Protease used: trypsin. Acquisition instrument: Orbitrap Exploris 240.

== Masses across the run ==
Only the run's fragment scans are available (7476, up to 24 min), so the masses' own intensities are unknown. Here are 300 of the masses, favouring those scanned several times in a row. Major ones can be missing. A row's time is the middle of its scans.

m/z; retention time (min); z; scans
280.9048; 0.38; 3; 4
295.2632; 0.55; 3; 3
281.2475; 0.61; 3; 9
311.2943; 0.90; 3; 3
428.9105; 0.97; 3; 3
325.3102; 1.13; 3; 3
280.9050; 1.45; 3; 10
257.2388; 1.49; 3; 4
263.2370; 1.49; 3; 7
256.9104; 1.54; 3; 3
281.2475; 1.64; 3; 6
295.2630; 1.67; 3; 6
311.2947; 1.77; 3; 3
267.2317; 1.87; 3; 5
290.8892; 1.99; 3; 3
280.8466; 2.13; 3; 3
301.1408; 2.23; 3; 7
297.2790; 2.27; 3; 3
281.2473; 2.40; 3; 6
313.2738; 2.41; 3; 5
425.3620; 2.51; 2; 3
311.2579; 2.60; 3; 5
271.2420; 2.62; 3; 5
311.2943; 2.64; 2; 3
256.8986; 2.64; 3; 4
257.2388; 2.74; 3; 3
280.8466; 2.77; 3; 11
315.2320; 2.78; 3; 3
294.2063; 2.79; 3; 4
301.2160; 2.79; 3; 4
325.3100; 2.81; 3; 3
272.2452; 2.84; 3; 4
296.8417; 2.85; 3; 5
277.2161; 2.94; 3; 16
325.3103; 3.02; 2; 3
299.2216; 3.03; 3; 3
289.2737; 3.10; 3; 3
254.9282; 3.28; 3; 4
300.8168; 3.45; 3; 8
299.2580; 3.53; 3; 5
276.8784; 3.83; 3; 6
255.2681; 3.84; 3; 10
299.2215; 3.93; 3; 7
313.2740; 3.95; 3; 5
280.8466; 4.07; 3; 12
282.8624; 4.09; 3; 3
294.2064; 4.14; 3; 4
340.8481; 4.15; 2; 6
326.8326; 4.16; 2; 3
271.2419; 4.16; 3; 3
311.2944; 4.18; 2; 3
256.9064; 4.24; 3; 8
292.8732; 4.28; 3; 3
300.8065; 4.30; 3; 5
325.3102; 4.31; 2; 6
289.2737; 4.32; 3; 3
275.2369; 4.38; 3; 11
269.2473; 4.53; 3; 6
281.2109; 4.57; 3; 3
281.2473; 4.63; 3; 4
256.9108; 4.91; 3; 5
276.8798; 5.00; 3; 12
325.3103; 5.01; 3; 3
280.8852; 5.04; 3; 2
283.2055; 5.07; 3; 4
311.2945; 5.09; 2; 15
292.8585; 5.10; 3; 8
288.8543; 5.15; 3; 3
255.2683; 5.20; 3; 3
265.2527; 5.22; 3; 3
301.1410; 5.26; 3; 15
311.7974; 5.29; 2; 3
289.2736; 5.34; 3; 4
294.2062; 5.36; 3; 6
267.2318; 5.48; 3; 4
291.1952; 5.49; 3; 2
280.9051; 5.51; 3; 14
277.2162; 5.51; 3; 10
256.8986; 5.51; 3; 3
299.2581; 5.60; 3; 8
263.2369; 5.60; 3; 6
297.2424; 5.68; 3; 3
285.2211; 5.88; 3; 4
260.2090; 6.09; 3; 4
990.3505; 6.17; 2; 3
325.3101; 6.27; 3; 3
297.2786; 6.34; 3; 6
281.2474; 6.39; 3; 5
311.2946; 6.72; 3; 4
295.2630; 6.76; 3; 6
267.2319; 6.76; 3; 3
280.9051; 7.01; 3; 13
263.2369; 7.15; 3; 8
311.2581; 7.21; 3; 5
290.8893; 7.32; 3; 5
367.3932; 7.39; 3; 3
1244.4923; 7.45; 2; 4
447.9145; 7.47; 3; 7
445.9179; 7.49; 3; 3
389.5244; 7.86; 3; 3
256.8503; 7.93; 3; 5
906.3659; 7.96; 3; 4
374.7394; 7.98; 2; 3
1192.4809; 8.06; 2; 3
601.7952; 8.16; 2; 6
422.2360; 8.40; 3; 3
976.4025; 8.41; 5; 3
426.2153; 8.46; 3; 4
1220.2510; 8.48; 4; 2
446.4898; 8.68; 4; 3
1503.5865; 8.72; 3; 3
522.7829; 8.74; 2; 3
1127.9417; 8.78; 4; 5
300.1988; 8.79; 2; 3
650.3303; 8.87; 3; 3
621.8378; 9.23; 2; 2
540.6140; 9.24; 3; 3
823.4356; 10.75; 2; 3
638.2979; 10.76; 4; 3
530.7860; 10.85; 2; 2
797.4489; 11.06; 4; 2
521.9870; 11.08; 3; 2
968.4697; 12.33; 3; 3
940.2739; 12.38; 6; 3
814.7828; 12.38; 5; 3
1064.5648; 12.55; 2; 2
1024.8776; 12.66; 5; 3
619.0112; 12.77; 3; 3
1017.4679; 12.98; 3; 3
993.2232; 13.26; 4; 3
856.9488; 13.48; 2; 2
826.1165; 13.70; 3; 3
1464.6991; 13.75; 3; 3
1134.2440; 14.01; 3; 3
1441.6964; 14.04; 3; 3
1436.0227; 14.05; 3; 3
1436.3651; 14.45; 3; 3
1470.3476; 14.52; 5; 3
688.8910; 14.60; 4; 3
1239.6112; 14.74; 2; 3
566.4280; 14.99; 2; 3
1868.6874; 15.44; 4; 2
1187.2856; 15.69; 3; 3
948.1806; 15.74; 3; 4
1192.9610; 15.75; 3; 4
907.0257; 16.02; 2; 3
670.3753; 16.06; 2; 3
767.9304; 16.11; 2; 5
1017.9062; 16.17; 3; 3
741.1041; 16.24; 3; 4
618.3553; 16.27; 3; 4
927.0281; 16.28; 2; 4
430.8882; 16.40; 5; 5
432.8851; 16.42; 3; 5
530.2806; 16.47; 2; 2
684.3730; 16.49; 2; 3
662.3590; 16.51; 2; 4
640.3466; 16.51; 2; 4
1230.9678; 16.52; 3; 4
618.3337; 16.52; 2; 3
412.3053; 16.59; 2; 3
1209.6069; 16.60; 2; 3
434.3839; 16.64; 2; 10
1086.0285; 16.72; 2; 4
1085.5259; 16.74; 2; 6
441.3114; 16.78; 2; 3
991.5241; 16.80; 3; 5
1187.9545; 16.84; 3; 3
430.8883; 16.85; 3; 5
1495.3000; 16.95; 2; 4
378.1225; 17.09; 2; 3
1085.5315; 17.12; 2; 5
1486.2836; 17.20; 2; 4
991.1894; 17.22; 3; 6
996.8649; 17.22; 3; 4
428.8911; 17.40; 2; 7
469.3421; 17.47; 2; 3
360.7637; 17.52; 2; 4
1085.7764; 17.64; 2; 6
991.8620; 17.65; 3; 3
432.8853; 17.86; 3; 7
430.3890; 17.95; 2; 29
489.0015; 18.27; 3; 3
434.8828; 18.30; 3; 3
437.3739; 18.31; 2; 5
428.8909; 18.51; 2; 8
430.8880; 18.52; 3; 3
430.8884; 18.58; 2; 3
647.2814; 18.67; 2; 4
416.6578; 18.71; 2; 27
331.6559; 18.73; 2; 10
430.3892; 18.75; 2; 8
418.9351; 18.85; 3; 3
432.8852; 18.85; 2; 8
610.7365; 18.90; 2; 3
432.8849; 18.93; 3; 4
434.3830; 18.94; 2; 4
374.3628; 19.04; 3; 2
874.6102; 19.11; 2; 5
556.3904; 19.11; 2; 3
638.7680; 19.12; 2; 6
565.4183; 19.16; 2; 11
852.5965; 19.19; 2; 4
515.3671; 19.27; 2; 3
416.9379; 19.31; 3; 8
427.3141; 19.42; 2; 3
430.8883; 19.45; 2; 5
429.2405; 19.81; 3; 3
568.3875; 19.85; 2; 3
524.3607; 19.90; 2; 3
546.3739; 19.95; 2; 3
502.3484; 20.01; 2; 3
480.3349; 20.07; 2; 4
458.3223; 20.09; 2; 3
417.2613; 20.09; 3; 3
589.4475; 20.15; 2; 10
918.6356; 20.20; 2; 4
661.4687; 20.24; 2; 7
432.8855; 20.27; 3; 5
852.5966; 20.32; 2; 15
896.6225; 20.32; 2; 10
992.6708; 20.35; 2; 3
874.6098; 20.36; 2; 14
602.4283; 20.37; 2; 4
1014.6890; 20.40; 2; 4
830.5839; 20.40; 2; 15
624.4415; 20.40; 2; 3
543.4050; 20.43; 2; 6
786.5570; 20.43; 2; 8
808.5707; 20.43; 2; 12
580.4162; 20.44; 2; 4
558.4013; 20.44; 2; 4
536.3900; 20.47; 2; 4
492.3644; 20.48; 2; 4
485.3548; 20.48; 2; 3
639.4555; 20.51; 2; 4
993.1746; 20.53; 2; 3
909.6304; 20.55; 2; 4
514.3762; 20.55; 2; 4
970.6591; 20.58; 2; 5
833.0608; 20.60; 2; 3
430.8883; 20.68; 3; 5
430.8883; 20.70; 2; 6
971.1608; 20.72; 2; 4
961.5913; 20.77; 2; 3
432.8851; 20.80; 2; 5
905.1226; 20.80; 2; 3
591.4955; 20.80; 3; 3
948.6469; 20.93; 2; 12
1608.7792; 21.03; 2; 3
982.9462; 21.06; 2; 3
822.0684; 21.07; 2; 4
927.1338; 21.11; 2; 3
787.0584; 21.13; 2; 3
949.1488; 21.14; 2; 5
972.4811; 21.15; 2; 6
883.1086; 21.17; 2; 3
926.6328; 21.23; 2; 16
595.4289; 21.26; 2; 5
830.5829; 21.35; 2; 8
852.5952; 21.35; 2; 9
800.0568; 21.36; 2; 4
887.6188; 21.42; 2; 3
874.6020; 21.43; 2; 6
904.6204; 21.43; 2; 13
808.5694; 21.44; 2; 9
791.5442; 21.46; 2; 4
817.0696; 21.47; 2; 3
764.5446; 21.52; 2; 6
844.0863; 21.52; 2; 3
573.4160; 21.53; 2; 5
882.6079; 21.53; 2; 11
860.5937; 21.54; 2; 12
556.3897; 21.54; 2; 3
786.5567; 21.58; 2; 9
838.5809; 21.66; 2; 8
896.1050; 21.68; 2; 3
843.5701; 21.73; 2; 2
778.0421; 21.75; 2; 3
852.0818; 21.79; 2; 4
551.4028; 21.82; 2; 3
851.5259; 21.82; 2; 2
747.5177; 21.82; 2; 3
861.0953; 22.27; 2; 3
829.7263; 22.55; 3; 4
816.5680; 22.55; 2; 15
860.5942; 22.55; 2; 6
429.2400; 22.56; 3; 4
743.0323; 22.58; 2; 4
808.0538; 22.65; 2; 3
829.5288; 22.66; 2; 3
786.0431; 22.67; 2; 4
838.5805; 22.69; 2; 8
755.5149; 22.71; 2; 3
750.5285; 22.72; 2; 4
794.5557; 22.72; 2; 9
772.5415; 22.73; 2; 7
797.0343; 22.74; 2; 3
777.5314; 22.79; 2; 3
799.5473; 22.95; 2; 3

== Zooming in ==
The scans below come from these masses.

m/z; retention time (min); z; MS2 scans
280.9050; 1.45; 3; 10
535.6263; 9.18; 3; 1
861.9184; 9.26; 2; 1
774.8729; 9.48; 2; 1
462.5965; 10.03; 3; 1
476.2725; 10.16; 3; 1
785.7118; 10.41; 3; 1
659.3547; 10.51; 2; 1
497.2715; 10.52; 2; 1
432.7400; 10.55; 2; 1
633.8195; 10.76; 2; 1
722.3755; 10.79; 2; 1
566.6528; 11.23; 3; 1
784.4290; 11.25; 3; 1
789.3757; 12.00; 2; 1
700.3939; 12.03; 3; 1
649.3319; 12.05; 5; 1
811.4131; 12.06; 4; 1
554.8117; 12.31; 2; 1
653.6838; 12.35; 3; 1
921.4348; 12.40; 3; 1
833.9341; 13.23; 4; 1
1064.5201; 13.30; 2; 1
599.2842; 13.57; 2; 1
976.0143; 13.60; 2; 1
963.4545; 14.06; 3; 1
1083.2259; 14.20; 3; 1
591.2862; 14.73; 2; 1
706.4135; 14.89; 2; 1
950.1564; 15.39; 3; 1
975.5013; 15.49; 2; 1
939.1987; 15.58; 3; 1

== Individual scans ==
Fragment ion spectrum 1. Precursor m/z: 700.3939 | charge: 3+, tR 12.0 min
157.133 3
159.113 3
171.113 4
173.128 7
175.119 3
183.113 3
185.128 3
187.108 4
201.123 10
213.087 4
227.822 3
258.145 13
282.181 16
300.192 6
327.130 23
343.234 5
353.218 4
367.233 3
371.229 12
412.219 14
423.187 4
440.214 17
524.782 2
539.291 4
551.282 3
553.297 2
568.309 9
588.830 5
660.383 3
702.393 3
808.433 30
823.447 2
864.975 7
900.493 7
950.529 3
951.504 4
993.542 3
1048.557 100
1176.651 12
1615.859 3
Peak annotations:
1048.557 → y9
808.433 → y14^2+
327.130 → int(PDN)
440.214 → int(LPDN)
282.181 → b3-18
258.145 → int(SVA)
371.229 → b4
1176.651 → y10
201.123 → b2
568.309 → int(PDNLK)
864.975 → y15^2+
900.493 → y16^2+
173.128 → a2
300.192 → b3
343.234 → a4
588.830 → y10^2+
213.087 → int(PD)
171.113 → int(VA)
951.504 → y8
353.218 → b4-18
187.108 → int(SV)
1615.859 → y14
175.119 → y1
993.542 → y18^2+
702.393 → y12^2+
185.128 → int(AL)
159.113 → int(SV-28)
660.383 → y5
183.113 → b2-18
157.133 → int(AL-28)
524.782 → y9^2+
823.447 → y6
Sequences that fit:
#1 LSVALPDNLKPGAYTVVWR	99%

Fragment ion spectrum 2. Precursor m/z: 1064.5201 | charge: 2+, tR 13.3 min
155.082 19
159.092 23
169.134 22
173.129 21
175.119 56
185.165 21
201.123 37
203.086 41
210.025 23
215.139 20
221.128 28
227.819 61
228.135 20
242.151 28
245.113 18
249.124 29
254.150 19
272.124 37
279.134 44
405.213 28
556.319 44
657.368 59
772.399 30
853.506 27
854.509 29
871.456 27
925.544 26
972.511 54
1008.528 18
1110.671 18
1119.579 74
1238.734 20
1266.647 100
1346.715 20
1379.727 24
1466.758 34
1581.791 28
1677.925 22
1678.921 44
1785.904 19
Peak annotations:
1266.647 → y12
1119.579 → y11
657.368 → y7
175.119 → y1
972.511 → y10
556.319 → y6
272.124 → b3
201.123 → int(SL)
1466.758 → y14
772.399 → y8
249.124 → int(FT)
221.128 → int(FT-28)
1581.791 → y15
871.456 → y9
1379.727 → y13
173.129 → int(SL-28)
254.150 → int(PVG)
Sequences that fit:
#1 AAEAGFDSLFFTVDTPVGGAR	99%

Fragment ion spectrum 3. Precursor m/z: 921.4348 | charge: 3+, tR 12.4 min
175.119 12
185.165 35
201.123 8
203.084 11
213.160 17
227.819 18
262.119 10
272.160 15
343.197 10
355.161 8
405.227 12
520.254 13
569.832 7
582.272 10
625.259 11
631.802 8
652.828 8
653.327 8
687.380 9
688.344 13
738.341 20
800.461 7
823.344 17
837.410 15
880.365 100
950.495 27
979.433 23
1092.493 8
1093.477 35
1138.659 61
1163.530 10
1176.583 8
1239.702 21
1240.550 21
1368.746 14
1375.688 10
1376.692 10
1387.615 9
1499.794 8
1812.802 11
Peak annotations:
880.365 → y8
185.165 → a2
1093.477 → y10
950.495 → b9
979.433 → y9
1240.550 → y11
213.160 → b2
823.344 → y7
837.410 → b8
688.344 → b13^2+
520.254 → y4
175.119 → y1
405.227 → y3
1812.802 → y16
1376.692 → b13 iso1
1375.688 → b13
262.119 → int(FN)
1387.615 → y12
1176.583 → b11
355.161 → int(PEQ)
653.327 → b12^2+ iso1
652.828 → b12^2+
Sequences that fit:
#1 IVSGEVDHIPEQAFFNVGGMDDVMR	99%

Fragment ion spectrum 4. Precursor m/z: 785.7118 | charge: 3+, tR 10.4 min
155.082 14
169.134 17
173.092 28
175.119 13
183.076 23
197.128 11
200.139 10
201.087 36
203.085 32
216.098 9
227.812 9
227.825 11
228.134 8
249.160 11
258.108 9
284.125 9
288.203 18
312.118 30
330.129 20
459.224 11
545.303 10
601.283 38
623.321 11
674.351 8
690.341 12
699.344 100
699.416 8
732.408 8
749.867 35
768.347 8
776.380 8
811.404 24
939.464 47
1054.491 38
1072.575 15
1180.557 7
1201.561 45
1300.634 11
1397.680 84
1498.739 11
Peak annotations:
699.344 → y12^2+
1397.680 → y12
939.464 → y8
1201.561 → y10
601.283 → y10^2+
1054.491 → y9
201.087 → b2
749.867 → y13^2+
312.118 → b3-18
173.092 → a2
811.404 → y6
183.076 → b2-18
330.129 → b3
288.203 → y2
169.134 → int(PV-28)
175.119 → y1
690.341 → y12-18^2+
1498.739 → y13
197.128 → int(PV)
459.224 → int(PVFD)
1300.634 → y11
200.139 → int(NL-28)
545.303 → y4
258.108 → int(EQ)
216.098 → int(TN)
776.380 → y14-18^2+
768.347 → b8-18
228.134 → int(NL)
674.351 → y5
Sequences that fit:
#1 EAEAGTNLATPVFDGAHEQELR	99%

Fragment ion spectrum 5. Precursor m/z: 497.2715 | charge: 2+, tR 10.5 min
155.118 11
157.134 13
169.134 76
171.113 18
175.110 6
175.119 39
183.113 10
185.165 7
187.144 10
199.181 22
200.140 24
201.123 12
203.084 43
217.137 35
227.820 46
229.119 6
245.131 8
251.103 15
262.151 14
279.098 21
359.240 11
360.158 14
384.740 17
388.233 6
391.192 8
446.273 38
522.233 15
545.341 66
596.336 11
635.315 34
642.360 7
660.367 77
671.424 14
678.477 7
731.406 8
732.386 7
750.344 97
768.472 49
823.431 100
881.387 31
Peak annotations:
823.431 → y7
660.367 → y6
545.341 → y5
175.119 → y1
446.273 → y4
171.113 → b2
359.240 → y3
642.360 → y6-18
Sequences that fit:
#1 GIYDVSALR	99%

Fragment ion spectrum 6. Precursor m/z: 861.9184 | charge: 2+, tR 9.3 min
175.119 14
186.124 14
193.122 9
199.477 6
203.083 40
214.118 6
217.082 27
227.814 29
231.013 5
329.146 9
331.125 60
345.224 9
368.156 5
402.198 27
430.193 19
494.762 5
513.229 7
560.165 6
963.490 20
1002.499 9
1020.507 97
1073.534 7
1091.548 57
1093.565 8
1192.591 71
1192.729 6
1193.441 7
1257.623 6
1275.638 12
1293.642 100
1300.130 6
Peak annotations:
1293.642 → y12
1020.507 → y9
1192.591 → y11
331.125 → b3
1091.548 → y10
217.082 → b2
402.198 → a4
963.490 → y8
430.193 → b4
175.119 → y1
186.124 → int(NV-28)
1275.638 → y12-18
345.224 → y3
329.146 → int(DNV)
1002.499 → y9-18
513.229 → b5-18
1073.534 → y10-18
214.118 → int(NV)
Sequences that fit:
#1 TDNVTTAGTPYQEAVR	99%

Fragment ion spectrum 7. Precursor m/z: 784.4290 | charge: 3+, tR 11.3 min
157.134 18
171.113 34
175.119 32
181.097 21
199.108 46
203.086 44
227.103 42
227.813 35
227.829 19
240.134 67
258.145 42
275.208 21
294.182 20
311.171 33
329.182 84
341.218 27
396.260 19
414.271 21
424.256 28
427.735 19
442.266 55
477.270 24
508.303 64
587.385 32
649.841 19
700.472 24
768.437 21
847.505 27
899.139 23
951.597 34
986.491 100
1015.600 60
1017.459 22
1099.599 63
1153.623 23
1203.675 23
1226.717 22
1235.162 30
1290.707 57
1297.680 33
Peak annotations:
329.182 → b3
1099.599 → y11
311.171 → b3-18
477.270 → b9^2+
427.735 → b8^2+
Sequences that fit:
#1 EAKPDVTIVAVEPSASPLLTEGK	55%

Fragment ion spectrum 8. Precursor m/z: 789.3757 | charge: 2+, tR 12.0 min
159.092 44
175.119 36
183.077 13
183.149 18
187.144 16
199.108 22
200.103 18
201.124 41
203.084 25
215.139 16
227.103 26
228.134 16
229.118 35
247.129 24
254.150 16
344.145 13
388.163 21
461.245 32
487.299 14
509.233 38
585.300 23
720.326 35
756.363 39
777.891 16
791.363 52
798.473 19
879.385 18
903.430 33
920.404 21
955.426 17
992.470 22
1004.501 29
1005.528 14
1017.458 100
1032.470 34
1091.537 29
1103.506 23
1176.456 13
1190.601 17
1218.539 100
Peak annotations:
1218.539 → b11
756.363 → b7
229.118 → y2-18
1032.470 → b9
903.430 → b8
247.129 → y2
585.300 → b5
1103.506 → b10
344.145 → int(DLD)
Sequences that fit:
#1 ARLEDGNFEADLDL	99%

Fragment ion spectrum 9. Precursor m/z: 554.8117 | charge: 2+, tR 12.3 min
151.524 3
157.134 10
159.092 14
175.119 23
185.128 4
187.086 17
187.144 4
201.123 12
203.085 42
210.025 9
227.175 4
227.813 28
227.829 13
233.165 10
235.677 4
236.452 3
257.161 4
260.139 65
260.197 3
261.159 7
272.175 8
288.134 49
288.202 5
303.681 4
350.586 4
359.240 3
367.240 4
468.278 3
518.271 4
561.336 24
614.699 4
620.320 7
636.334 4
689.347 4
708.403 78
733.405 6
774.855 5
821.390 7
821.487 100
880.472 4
Peak annotations:
821.487 → y7
708.403 → y6
260.139 → a2
288.134 → b2
561.336 → y5
175.119 → y1
159.092 → W immonium
201.123 → int(TV)
233.165 → int(LF-28)
261.159 → int(LF)
257.161 → y2-17
Sequences that fit:
#1 TWLFSTVVR	98%

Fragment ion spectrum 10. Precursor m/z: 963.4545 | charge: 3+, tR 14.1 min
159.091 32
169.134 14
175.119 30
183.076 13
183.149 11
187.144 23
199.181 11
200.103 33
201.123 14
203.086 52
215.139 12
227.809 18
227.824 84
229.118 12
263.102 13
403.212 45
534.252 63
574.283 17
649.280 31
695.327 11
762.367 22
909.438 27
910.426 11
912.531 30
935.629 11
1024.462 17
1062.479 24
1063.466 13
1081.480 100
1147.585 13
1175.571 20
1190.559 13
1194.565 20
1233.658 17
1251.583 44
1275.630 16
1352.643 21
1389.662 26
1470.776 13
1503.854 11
Peak annotations:
1081.480 → y9
534.252 → y4
403.212 → y3
1251.583 → y11
200.103 → b2
649.280 → y5
175.119 → y1
909.438 → y7
1389.662 → b12
1062.479 → b9
762.367 → y6
1352.643 → y12
1194.565 → y10
1175.571 → b10
1024.462 → y8
201.123 → int(VE-28)
263.102 → int(FD)
183.076 → b2-17
1063.466 → y9-18
229.118 → int(VE)
695.327 → b12^2+
Sequences that fit:
#1 AQVEEKFDDIVDFTGLGDFIDMPMR	99%

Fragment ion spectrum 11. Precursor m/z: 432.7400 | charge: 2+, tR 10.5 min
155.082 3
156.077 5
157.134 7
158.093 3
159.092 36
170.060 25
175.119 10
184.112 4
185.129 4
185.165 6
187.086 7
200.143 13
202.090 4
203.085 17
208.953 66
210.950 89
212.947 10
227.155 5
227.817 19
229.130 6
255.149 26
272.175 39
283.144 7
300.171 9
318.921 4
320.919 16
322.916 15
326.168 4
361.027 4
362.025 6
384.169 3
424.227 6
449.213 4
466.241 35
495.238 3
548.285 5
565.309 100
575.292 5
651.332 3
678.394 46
Peak annotations:
565.309 → y5
678.394 → y6
272.175 → a2
159.092 → W immonium
466.241 → y4
175.119 → y1
300.171 → b2
229.130 → y2-17
424.227 → prec-17^2+
548.285 → y5-17
449.213 → y4-17
158.093 → y1-17
Sequences that fit:
#1 WLVGYAR	99%

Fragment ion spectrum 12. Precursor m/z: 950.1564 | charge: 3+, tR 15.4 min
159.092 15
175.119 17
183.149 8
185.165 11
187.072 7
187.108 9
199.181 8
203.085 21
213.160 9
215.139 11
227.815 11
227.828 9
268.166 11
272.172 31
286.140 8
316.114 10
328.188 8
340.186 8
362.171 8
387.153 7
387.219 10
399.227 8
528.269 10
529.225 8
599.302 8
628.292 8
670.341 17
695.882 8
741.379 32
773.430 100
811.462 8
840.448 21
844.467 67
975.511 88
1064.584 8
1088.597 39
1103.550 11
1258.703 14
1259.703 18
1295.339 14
Peak annotations:
773.430 → y7
844.467 → y8
741.379 → b8
272.172 → y2
840.448 → b9
175.119 → y1
670.341 → b7
185.165 → a2
268.166 → int(AVP)
387.219 → y7^2+
528.269 → b5
316.114 → int(DAE)
213.160 → b2
286.140 → int(VDA)
328.188 → b3
599.302 → b6
362.171 → int(VDF)
399.227 → b4
387.153 → int(DAEA)
187.072 → int(DA)
Sequences that fit:
#1 IVDAEAAAVDFVDGAEGLLM[Oxidation]APAYAVPR at M+1	85%

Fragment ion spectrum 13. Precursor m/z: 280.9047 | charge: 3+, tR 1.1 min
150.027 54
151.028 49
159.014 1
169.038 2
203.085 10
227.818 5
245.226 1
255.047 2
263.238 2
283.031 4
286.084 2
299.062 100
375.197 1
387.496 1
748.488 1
Peak annotations: nothing assigned
Sequences that fit: unidentified

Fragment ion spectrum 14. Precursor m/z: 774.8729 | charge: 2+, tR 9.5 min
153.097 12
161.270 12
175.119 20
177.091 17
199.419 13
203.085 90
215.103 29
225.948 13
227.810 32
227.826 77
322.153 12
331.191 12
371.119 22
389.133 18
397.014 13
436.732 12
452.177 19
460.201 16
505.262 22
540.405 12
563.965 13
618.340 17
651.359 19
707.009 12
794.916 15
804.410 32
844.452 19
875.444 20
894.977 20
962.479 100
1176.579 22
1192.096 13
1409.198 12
Peak annotations:
962.479 → y10
804.410 → y8
215.103 → b2
1176.579 → y12
505.262 → y5
875.444 → y9
389.133 → int(DGTD)
618.340 → y6
Sequences that fit:
#1 VDGTDVSAGELTAEGK	90%

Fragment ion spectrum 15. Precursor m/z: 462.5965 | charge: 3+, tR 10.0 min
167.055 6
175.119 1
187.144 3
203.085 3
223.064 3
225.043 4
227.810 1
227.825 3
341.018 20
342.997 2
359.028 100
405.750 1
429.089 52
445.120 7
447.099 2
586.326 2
Peak annotations:
187.144 → a2
586.326 → y9^2+
175.119 → y1
Sequences that fit:
#1 TIEILRDQIER	60%

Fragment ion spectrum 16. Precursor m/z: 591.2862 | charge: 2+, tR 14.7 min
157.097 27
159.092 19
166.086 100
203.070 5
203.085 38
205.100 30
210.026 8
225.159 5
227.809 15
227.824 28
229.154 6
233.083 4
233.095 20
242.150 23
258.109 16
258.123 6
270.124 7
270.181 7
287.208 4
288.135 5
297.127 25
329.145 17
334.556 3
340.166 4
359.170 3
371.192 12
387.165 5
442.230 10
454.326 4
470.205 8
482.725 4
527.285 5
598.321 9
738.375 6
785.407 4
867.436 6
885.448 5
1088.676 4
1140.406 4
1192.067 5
Peak annotations:
166.086 → y1
157.097 → b2
297.127 → y2
159.092 → W immonium
329.145 → int(QEA)
371.192 → int(LQE)
442.230 → int(LQEA)
598.321 → b6
270.181 → b3
867.436 → b8-18
885.448 → b8
527.285 → b5
387.165 → int(EAW)
359.170 → int(AWT)
Sequences that fit:
#1 GVLQEAWTMF	99%

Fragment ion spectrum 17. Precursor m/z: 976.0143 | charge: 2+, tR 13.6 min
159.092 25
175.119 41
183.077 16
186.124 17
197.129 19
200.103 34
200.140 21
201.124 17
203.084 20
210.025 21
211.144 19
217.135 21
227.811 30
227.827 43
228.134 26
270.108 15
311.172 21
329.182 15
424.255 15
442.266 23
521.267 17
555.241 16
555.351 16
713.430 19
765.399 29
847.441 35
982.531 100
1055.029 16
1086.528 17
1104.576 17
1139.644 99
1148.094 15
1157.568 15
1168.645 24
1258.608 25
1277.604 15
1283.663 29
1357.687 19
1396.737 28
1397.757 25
Peak annotations:
1139.644 → y11
175.119 → y1
847.441 → y17^2+
Sequences that fit:
#1 SGLPGDGEVPAEVVDLLAGR	45%

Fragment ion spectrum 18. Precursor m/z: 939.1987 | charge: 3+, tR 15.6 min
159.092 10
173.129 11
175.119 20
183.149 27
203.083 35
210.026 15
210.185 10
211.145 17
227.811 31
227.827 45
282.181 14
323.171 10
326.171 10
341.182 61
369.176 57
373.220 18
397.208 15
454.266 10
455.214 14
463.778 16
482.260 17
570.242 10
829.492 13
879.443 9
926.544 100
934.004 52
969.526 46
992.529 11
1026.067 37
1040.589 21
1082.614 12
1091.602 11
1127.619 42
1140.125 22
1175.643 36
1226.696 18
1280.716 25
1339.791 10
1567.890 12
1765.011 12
Peak annotations:
934.004 → y17^2+
969.526 → y18^2+
1026.067 → y19^2+
1175.643 → y22^2+
1280.716 → y24^2+
1140.125 → y21^2+
175.119 → y1
397.208 → int(PIAD)
282.181 → int(PIA)
1082.614 → y20^2+
Sequences that fit:
#1 VGVPIADLLAGIYGSYGVLAALLERER	90%

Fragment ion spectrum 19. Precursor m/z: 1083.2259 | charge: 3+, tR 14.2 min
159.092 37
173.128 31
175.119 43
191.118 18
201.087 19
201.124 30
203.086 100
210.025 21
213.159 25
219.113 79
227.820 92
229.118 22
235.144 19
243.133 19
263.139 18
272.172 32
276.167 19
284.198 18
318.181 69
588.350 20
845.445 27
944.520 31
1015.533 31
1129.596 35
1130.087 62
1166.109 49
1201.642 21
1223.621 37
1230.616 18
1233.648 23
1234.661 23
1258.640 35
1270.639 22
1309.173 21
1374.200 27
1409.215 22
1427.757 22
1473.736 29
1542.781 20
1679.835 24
Peak annotations:
219.113 → b2
318.181 → b3
1130.087 → y21^2+
1258.640 → y24^2+
1679.835 → y15
1427.757 → y13
1409.215 → y27^2+
1309.173 → y25^2+
1542.781 → y14
191.118 → a2
284.198 → int(AVL)
Sequences that fit:
#1 FAVLAETADAPAAQVIHDVVVGDYTDFATLK	90%

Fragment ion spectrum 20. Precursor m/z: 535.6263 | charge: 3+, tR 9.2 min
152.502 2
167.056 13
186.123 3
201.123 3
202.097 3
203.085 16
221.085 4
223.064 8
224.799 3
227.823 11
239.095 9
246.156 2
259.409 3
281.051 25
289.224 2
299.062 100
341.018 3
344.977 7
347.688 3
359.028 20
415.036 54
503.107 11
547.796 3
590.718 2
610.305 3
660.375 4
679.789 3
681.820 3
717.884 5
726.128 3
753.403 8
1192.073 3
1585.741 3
Peak annotations:
753.403 → y13^2+
717.884 → y12^2+
660.375 → y11^2+
201.123 → y2-17
Sequences that fit:
#1 VADLFGERKEELAK	60%

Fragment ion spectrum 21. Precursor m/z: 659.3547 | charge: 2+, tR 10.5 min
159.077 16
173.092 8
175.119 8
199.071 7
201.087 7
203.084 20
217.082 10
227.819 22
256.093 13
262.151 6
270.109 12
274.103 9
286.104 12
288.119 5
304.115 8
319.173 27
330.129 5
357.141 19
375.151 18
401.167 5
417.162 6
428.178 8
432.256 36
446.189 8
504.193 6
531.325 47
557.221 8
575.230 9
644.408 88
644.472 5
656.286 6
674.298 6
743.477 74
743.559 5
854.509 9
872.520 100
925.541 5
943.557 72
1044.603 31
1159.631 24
Peak annotations:
872.520 → y8
644.408 → y6
743.477 → y7
943.557 → y9
531.325 → y5
432.256 → y4
1044.603 → y10
319.173 → y3
1159.631 → y11
357.141 → b4-18
375.151 → b4
159.077 → b2
256.093 → b3-18
270.109 → int(DTA-18)
286.104 → int(SDT-18)
217.082 → int(DT)
575.230 → b6
854.509 → y8-18
274.103 → b3
446.189 → b5
428.178 → b5-18
173.092 → int(TA)
304.115 → int(SDT)
557.221 → b6-18
175.119 → y1
201.087 → int(AE)
199.071 → int(DT-18)
262.151 → y2
656.286 → b7-18
417.162 → int(DTAE)
674.298 → b7
288.119 → int(DTA)
925.541 → y9-18
Sequences that fit:
#1 ASDTAEVLVIGSR	99%

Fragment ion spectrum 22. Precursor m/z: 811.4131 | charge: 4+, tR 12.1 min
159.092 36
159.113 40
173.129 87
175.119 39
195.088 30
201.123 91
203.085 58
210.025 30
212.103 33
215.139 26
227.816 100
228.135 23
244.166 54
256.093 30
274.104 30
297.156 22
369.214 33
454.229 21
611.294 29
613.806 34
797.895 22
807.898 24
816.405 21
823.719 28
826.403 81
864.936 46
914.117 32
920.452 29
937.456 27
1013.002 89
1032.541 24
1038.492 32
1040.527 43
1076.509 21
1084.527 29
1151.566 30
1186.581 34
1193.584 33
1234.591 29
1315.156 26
Peak annotations:
201.123 → b2
173.129 → a2
244.166 → y2
1040.527 → y8-17
159.092 → W immonium
1186.581 → y20^2+
369.214 → b4-18
274.104 → int(GSE)
256.093 → int(GSE-18)
1084.527 → b21-18^2+
1234.591 → y21-17^2+
1315.156 → y23^2+
Sequences that fit:
#1 SLVSVQGSLAMFAIHHYGSEAQKEEWLPK	60%

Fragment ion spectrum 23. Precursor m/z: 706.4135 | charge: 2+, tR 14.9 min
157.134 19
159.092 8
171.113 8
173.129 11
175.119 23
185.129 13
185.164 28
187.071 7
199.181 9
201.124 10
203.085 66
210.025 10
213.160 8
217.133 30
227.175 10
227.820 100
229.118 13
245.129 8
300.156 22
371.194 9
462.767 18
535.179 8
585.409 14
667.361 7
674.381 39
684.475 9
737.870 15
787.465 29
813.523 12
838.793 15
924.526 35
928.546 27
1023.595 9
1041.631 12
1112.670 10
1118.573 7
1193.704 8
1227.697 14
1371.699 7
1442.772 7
Peak annotations:
928.546 → y8
175.119 → y1
300.156 → b3
157.134 → a2
585.409 → y5
1227.697 → y11
185.129 → b2
813.523 → y7
1041.631 → y9
1112.670 → y10
684.475 → y6
371.194 → b4
Sequences that fit:
#1 ALDALDEVIALIR	99%

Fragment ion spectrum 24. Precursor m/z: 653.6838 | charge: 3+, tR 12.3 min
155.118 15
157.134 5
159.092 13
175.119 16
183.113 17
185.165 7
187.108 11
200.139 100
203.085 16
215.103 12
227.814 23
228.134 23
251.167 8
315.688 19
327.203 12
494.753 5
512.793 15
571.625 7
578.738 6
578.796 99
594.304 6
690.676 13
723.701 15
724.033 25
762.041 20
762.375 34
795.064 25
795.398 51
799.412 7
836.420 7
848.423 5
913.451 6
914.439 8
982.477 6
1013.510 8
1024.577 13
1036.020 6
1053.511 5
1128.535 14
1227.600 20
Peak annotations: nothing assigned
Sequences that fit: unknown

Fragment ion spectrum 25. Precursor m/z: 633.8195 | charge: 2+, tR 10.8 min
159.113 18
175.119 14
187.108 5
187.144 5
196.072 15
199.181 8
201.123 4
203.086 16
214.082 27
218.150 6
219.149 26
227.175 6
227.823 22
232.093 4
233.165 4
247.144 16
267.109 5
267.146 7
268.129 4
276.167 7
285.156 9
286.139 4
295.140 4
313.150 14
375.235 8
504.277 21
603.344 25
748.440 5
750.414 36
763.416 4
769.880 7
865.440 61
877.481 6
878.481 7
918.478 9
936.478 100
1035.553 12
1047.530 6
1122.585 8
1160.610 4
Peak annotations:
936.478 → y8
865.440 → y7
750.414 → y6
214.082 → b3-18
219.149 → int(FV-28)
603.344 → y5
504.277 → y4
159.113 → int(SV-28)
247.144 → int(FV)
313.150 → b4-18
175.119 → y1
1035.553 → y9
375.235 → y3
1122.585 → y10
276.167 → y2
187.108 → int(SV)
286.139 → int(VAD)
232.093 → b3
201.123 → int(VT)
Sequences that fit:
#1 GSSVADFVEVTR	99%

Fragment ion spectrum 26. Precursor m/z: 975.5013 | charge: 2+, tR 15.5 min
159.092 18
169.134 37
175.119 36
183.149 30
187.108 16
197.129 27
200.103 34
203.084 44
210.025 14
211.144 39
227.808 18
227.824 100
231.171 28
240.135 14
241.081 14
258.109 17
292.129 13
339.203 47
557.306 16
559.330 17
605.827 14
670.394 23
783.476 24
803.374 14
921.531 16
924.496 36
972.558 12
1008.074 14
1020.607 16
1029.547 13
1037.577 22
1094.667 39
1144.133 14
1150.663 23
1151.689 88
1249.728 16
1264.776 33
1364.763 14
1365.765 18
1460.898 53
Peak annotations:
175.119 → y1
924.496 → y7
1150.663 → y9
1037.577 → y8
1365.765 → y11 iso1
187.108 → a2
1249.728 → y10
1364.763 → y11
Sequences that fit:
#1 DVENQDVLLFIDNIFR	90%

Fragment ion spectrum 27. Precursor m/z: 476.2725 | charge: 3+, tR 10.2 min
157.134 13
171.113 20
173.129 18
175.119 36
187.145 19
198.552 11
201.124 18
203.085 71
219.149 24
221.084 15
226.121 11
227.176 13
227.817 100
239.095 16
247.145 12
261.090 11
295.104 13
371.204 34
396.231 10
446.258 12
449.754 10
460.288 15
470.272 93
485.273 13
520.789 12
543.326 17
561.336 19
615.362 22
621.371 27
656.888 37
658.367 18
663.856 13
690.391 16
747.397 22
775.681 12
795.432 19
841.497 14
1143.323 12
Peak annotations:
470.272 → b4
175.119 → y1
371.204 → b3
747.397 → y7
561.336 → y5
795.432 → b7
543.326 → y5-18
460.288 → y4
Sequences that fit:
#1 RVDVPLDATTLAR	99%

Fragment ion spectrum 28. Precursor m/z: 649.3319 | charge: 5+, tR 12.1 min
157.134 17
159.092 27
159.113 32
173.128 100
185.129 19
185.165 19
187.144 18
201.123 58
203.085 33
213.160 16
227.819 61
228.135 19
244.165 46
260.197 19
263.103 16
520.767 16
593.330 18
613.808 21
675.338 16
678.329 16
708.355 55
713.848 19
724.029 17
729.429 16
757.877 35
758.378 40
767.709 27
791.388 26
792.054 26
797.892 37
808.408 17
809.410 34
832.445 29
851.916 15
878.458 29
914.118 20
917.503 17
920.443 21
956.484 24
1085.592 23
Peak annotations:
173.128 → a2
201.123 → b2
244.165 → y2
767.709 → y19^3+
159.092 → W immonium
791.388 → y20^3+
724.029 → y18^3+
Sequences that fit:
#1 SLVSVQGSLAMFAIHHYGSEAQKEEWLPK	60%

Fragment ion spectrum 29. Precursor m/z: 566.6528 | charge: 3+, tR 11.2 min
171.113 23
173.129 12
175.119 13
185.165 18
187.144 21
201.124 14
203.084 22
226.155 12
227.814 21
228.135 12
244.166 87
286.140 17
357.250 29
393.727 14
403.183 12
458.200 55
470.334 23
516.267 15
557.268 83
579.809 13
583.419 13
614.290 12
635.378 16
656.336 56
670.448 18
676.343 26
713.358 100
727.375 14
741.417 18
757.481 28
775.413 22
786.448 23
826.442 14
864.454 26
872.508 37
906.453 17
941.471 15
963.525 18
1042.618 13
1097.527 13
Peak annotations:
713.358 → b7
244.166 → y2
557.268 → b5
656.336 → b6
458.200 → b4
872.508 → y8
357.250 → y3
757.481 → y7
470.334 → y4
171.113 → int(GL)
670.448 → y6
286.140 → int(GLD)
941.471 → b9
826.442 → b8
201.124 → int(SI)
1042.618 → y10
583.419 → y5
1097.527 → b11-18
173.129 → int(SI-28)
226.155 → y2-18
403.183 → int(LDSS)
Sequences that fit:
#1 GREDVVGLDSSIILPK	99%
Further peaks fit a co-eluting peptide: GAVMVMADLAR (2+, m/z 567.29): y1 175.119, b3 228.135, y6 676.343, y7 775.413, y8 906.453

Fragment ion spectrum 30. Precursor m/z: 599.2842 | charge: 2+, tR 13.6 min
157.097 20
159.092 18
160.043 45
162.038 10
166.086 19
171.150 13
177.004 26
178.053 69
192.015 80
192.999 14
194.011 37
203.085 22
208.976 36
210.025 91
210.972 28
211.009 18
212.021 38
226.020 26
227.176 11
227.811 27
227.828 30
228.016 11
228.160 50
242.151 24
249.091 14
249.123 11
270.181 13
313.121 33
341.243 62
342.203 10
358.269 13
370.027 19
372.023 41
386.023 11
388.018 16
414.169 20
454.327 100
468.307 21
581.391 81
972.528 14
Against scan 16, the neutral mass is about 16.00 Da heavier. Recurring here: that scan's b2, b3 and y1. Moved by the same mass: scan 16's y2 to 313.121.
Peak annotations:
313.121 → y2
414.169 → y3
157.097 → b2
166.086 → y1
159.092 → W immonium
270.181 → b3
249.123 → y2-64
Sequences that fit:
#1 GVLQEAWTM[Oxidation]F	90%

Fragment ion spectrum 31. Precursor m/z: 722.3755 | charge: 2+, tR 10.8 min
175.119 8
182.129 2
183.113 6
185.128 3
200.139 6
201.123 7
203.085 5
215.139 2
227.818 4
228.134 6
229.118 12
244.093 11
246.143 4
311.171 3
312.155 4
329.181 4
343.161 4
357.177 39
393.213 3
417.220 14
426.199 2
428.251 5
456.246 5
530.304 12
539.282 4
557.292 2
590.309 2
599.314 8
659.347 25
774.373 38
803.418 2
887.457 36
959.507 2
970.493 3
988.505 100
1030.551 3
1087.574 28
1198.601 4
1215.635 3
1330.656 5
Peak annotations:
988.505 → y9
357.177 → b3
774.373 → y7
887.457 → y8
1087.574 → y10
659.347 → y6
417.220 → y4
229.118 → b2
530.304 → y5
244.093 → int(DQ)
175.119 → y1
599.314 → y11-18^2+
201.123 → a2
228.134 → int(QV)
200.139 → int(QV-28)
456.246 → b4
1330.656 → y12
428.251 → a4
539.282 → b5-18
343.161 → int(DQV)
329.181 → a3
1198.601 → b11
1215.635 → y11
970.493 → y9-18
557.292 → b5
215.139 → int(TL)
Sequences that fit:
#1 LDQVTLDELGNAR	99%

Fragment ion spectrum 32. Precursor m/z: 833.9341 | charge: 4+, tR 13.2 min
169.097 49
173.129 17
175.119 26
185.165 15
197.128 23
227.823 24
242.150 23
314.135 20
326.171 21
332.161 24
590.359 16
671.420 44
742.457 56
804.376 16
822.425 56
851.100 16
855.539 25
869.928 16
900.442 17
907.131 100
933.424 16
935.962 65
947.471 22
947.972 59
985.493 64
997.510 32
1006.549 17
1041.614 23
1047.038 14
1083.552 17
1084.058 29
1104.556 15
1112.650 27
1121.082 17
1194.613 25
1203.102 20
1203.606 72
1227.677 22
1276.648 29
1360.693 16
Peak annotations:
175.119 → y1
1194.613 → y20-17^2+
242.150 → b2
947.471 → y15^2+
1203.102 → y20^2+
Sequences that fit:
#1 IQFTPDLLPTDVVGVNLFNQETRHFEFR	60%

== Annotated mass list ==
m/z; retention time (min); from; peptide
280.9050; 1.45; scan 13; unknown
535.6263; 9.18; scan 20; VADLFGERKEELAK (uncertain)
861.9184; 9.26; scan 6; TDNVTTAGTPYQEAVR
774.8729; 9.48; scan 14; VDGTDVSAGELTAEGK
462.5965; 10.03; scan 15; TIEILRDQIER (uncertain)
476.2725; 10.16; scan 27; RVDVPLDATTLAR
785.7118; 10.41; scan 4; EAEAGTNLATPVFDGAHEQELR
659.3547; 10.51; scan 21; ASDTAEVLVIGSR
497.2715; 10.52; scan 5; GIYDVSALR
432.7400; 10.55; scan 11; WLVGYAR
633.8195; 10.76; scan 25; GSSVADFVEVTR
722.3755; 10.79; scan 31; LDQVTLDELGNAR
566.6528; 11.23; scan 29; GREDVVGLDSSIILPK
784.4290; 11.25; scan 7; EAKPDVTIVAVEPSASPLLTEGK (uncertain)
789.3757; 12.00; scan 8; ARLEDGNFEADLDL
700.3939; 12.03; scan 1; LSVALPDNLKPGAYTVVWR
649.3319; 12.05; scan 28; SLVSVQGSLAMFAIHHYGSEAQKEEWLPK (uncertain)
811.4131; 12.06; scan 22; SLVSVQGSLAMFAIHHYGSEAQKEEWLPK (uncertain)
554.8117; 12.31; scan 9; TWLFSTVVR
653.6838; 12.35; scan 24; unknown
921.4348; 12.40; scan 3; IVSGEVDHIPEQAFFNVGGMDDVMR
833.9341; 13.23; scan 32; IQFTPDLLPTDVVGVNLFNQETRHFEFR (uncertain)
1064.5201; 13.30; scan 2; AAEAGFDSLFFTVDTPVGGAR
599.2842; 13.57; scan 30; GVLQEAWTM[Oxidation]F
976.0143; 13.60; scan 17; SGLPGDGEVPAEVVDLLAGR (only a guess)
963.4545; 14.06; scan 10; AQVEEKFDDIVDFTGLGDFIDMPMR
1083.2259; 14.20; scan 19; FAVLAETADAPAAQVIHDVVVGDYTDFATLK
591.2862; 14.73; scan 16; GVLQEAWTMF
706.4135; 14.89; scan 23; ALDALDEVIALIR
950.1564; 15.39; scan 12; IVDAEAAAVDFVDGAEGLLM[Oxidation]APAYAVPR at M+1
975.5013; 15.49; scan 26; DVENQDVLLFIDNIFR
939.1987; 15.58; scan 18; VGVPIADLLAGIYGSYGVLAALLERER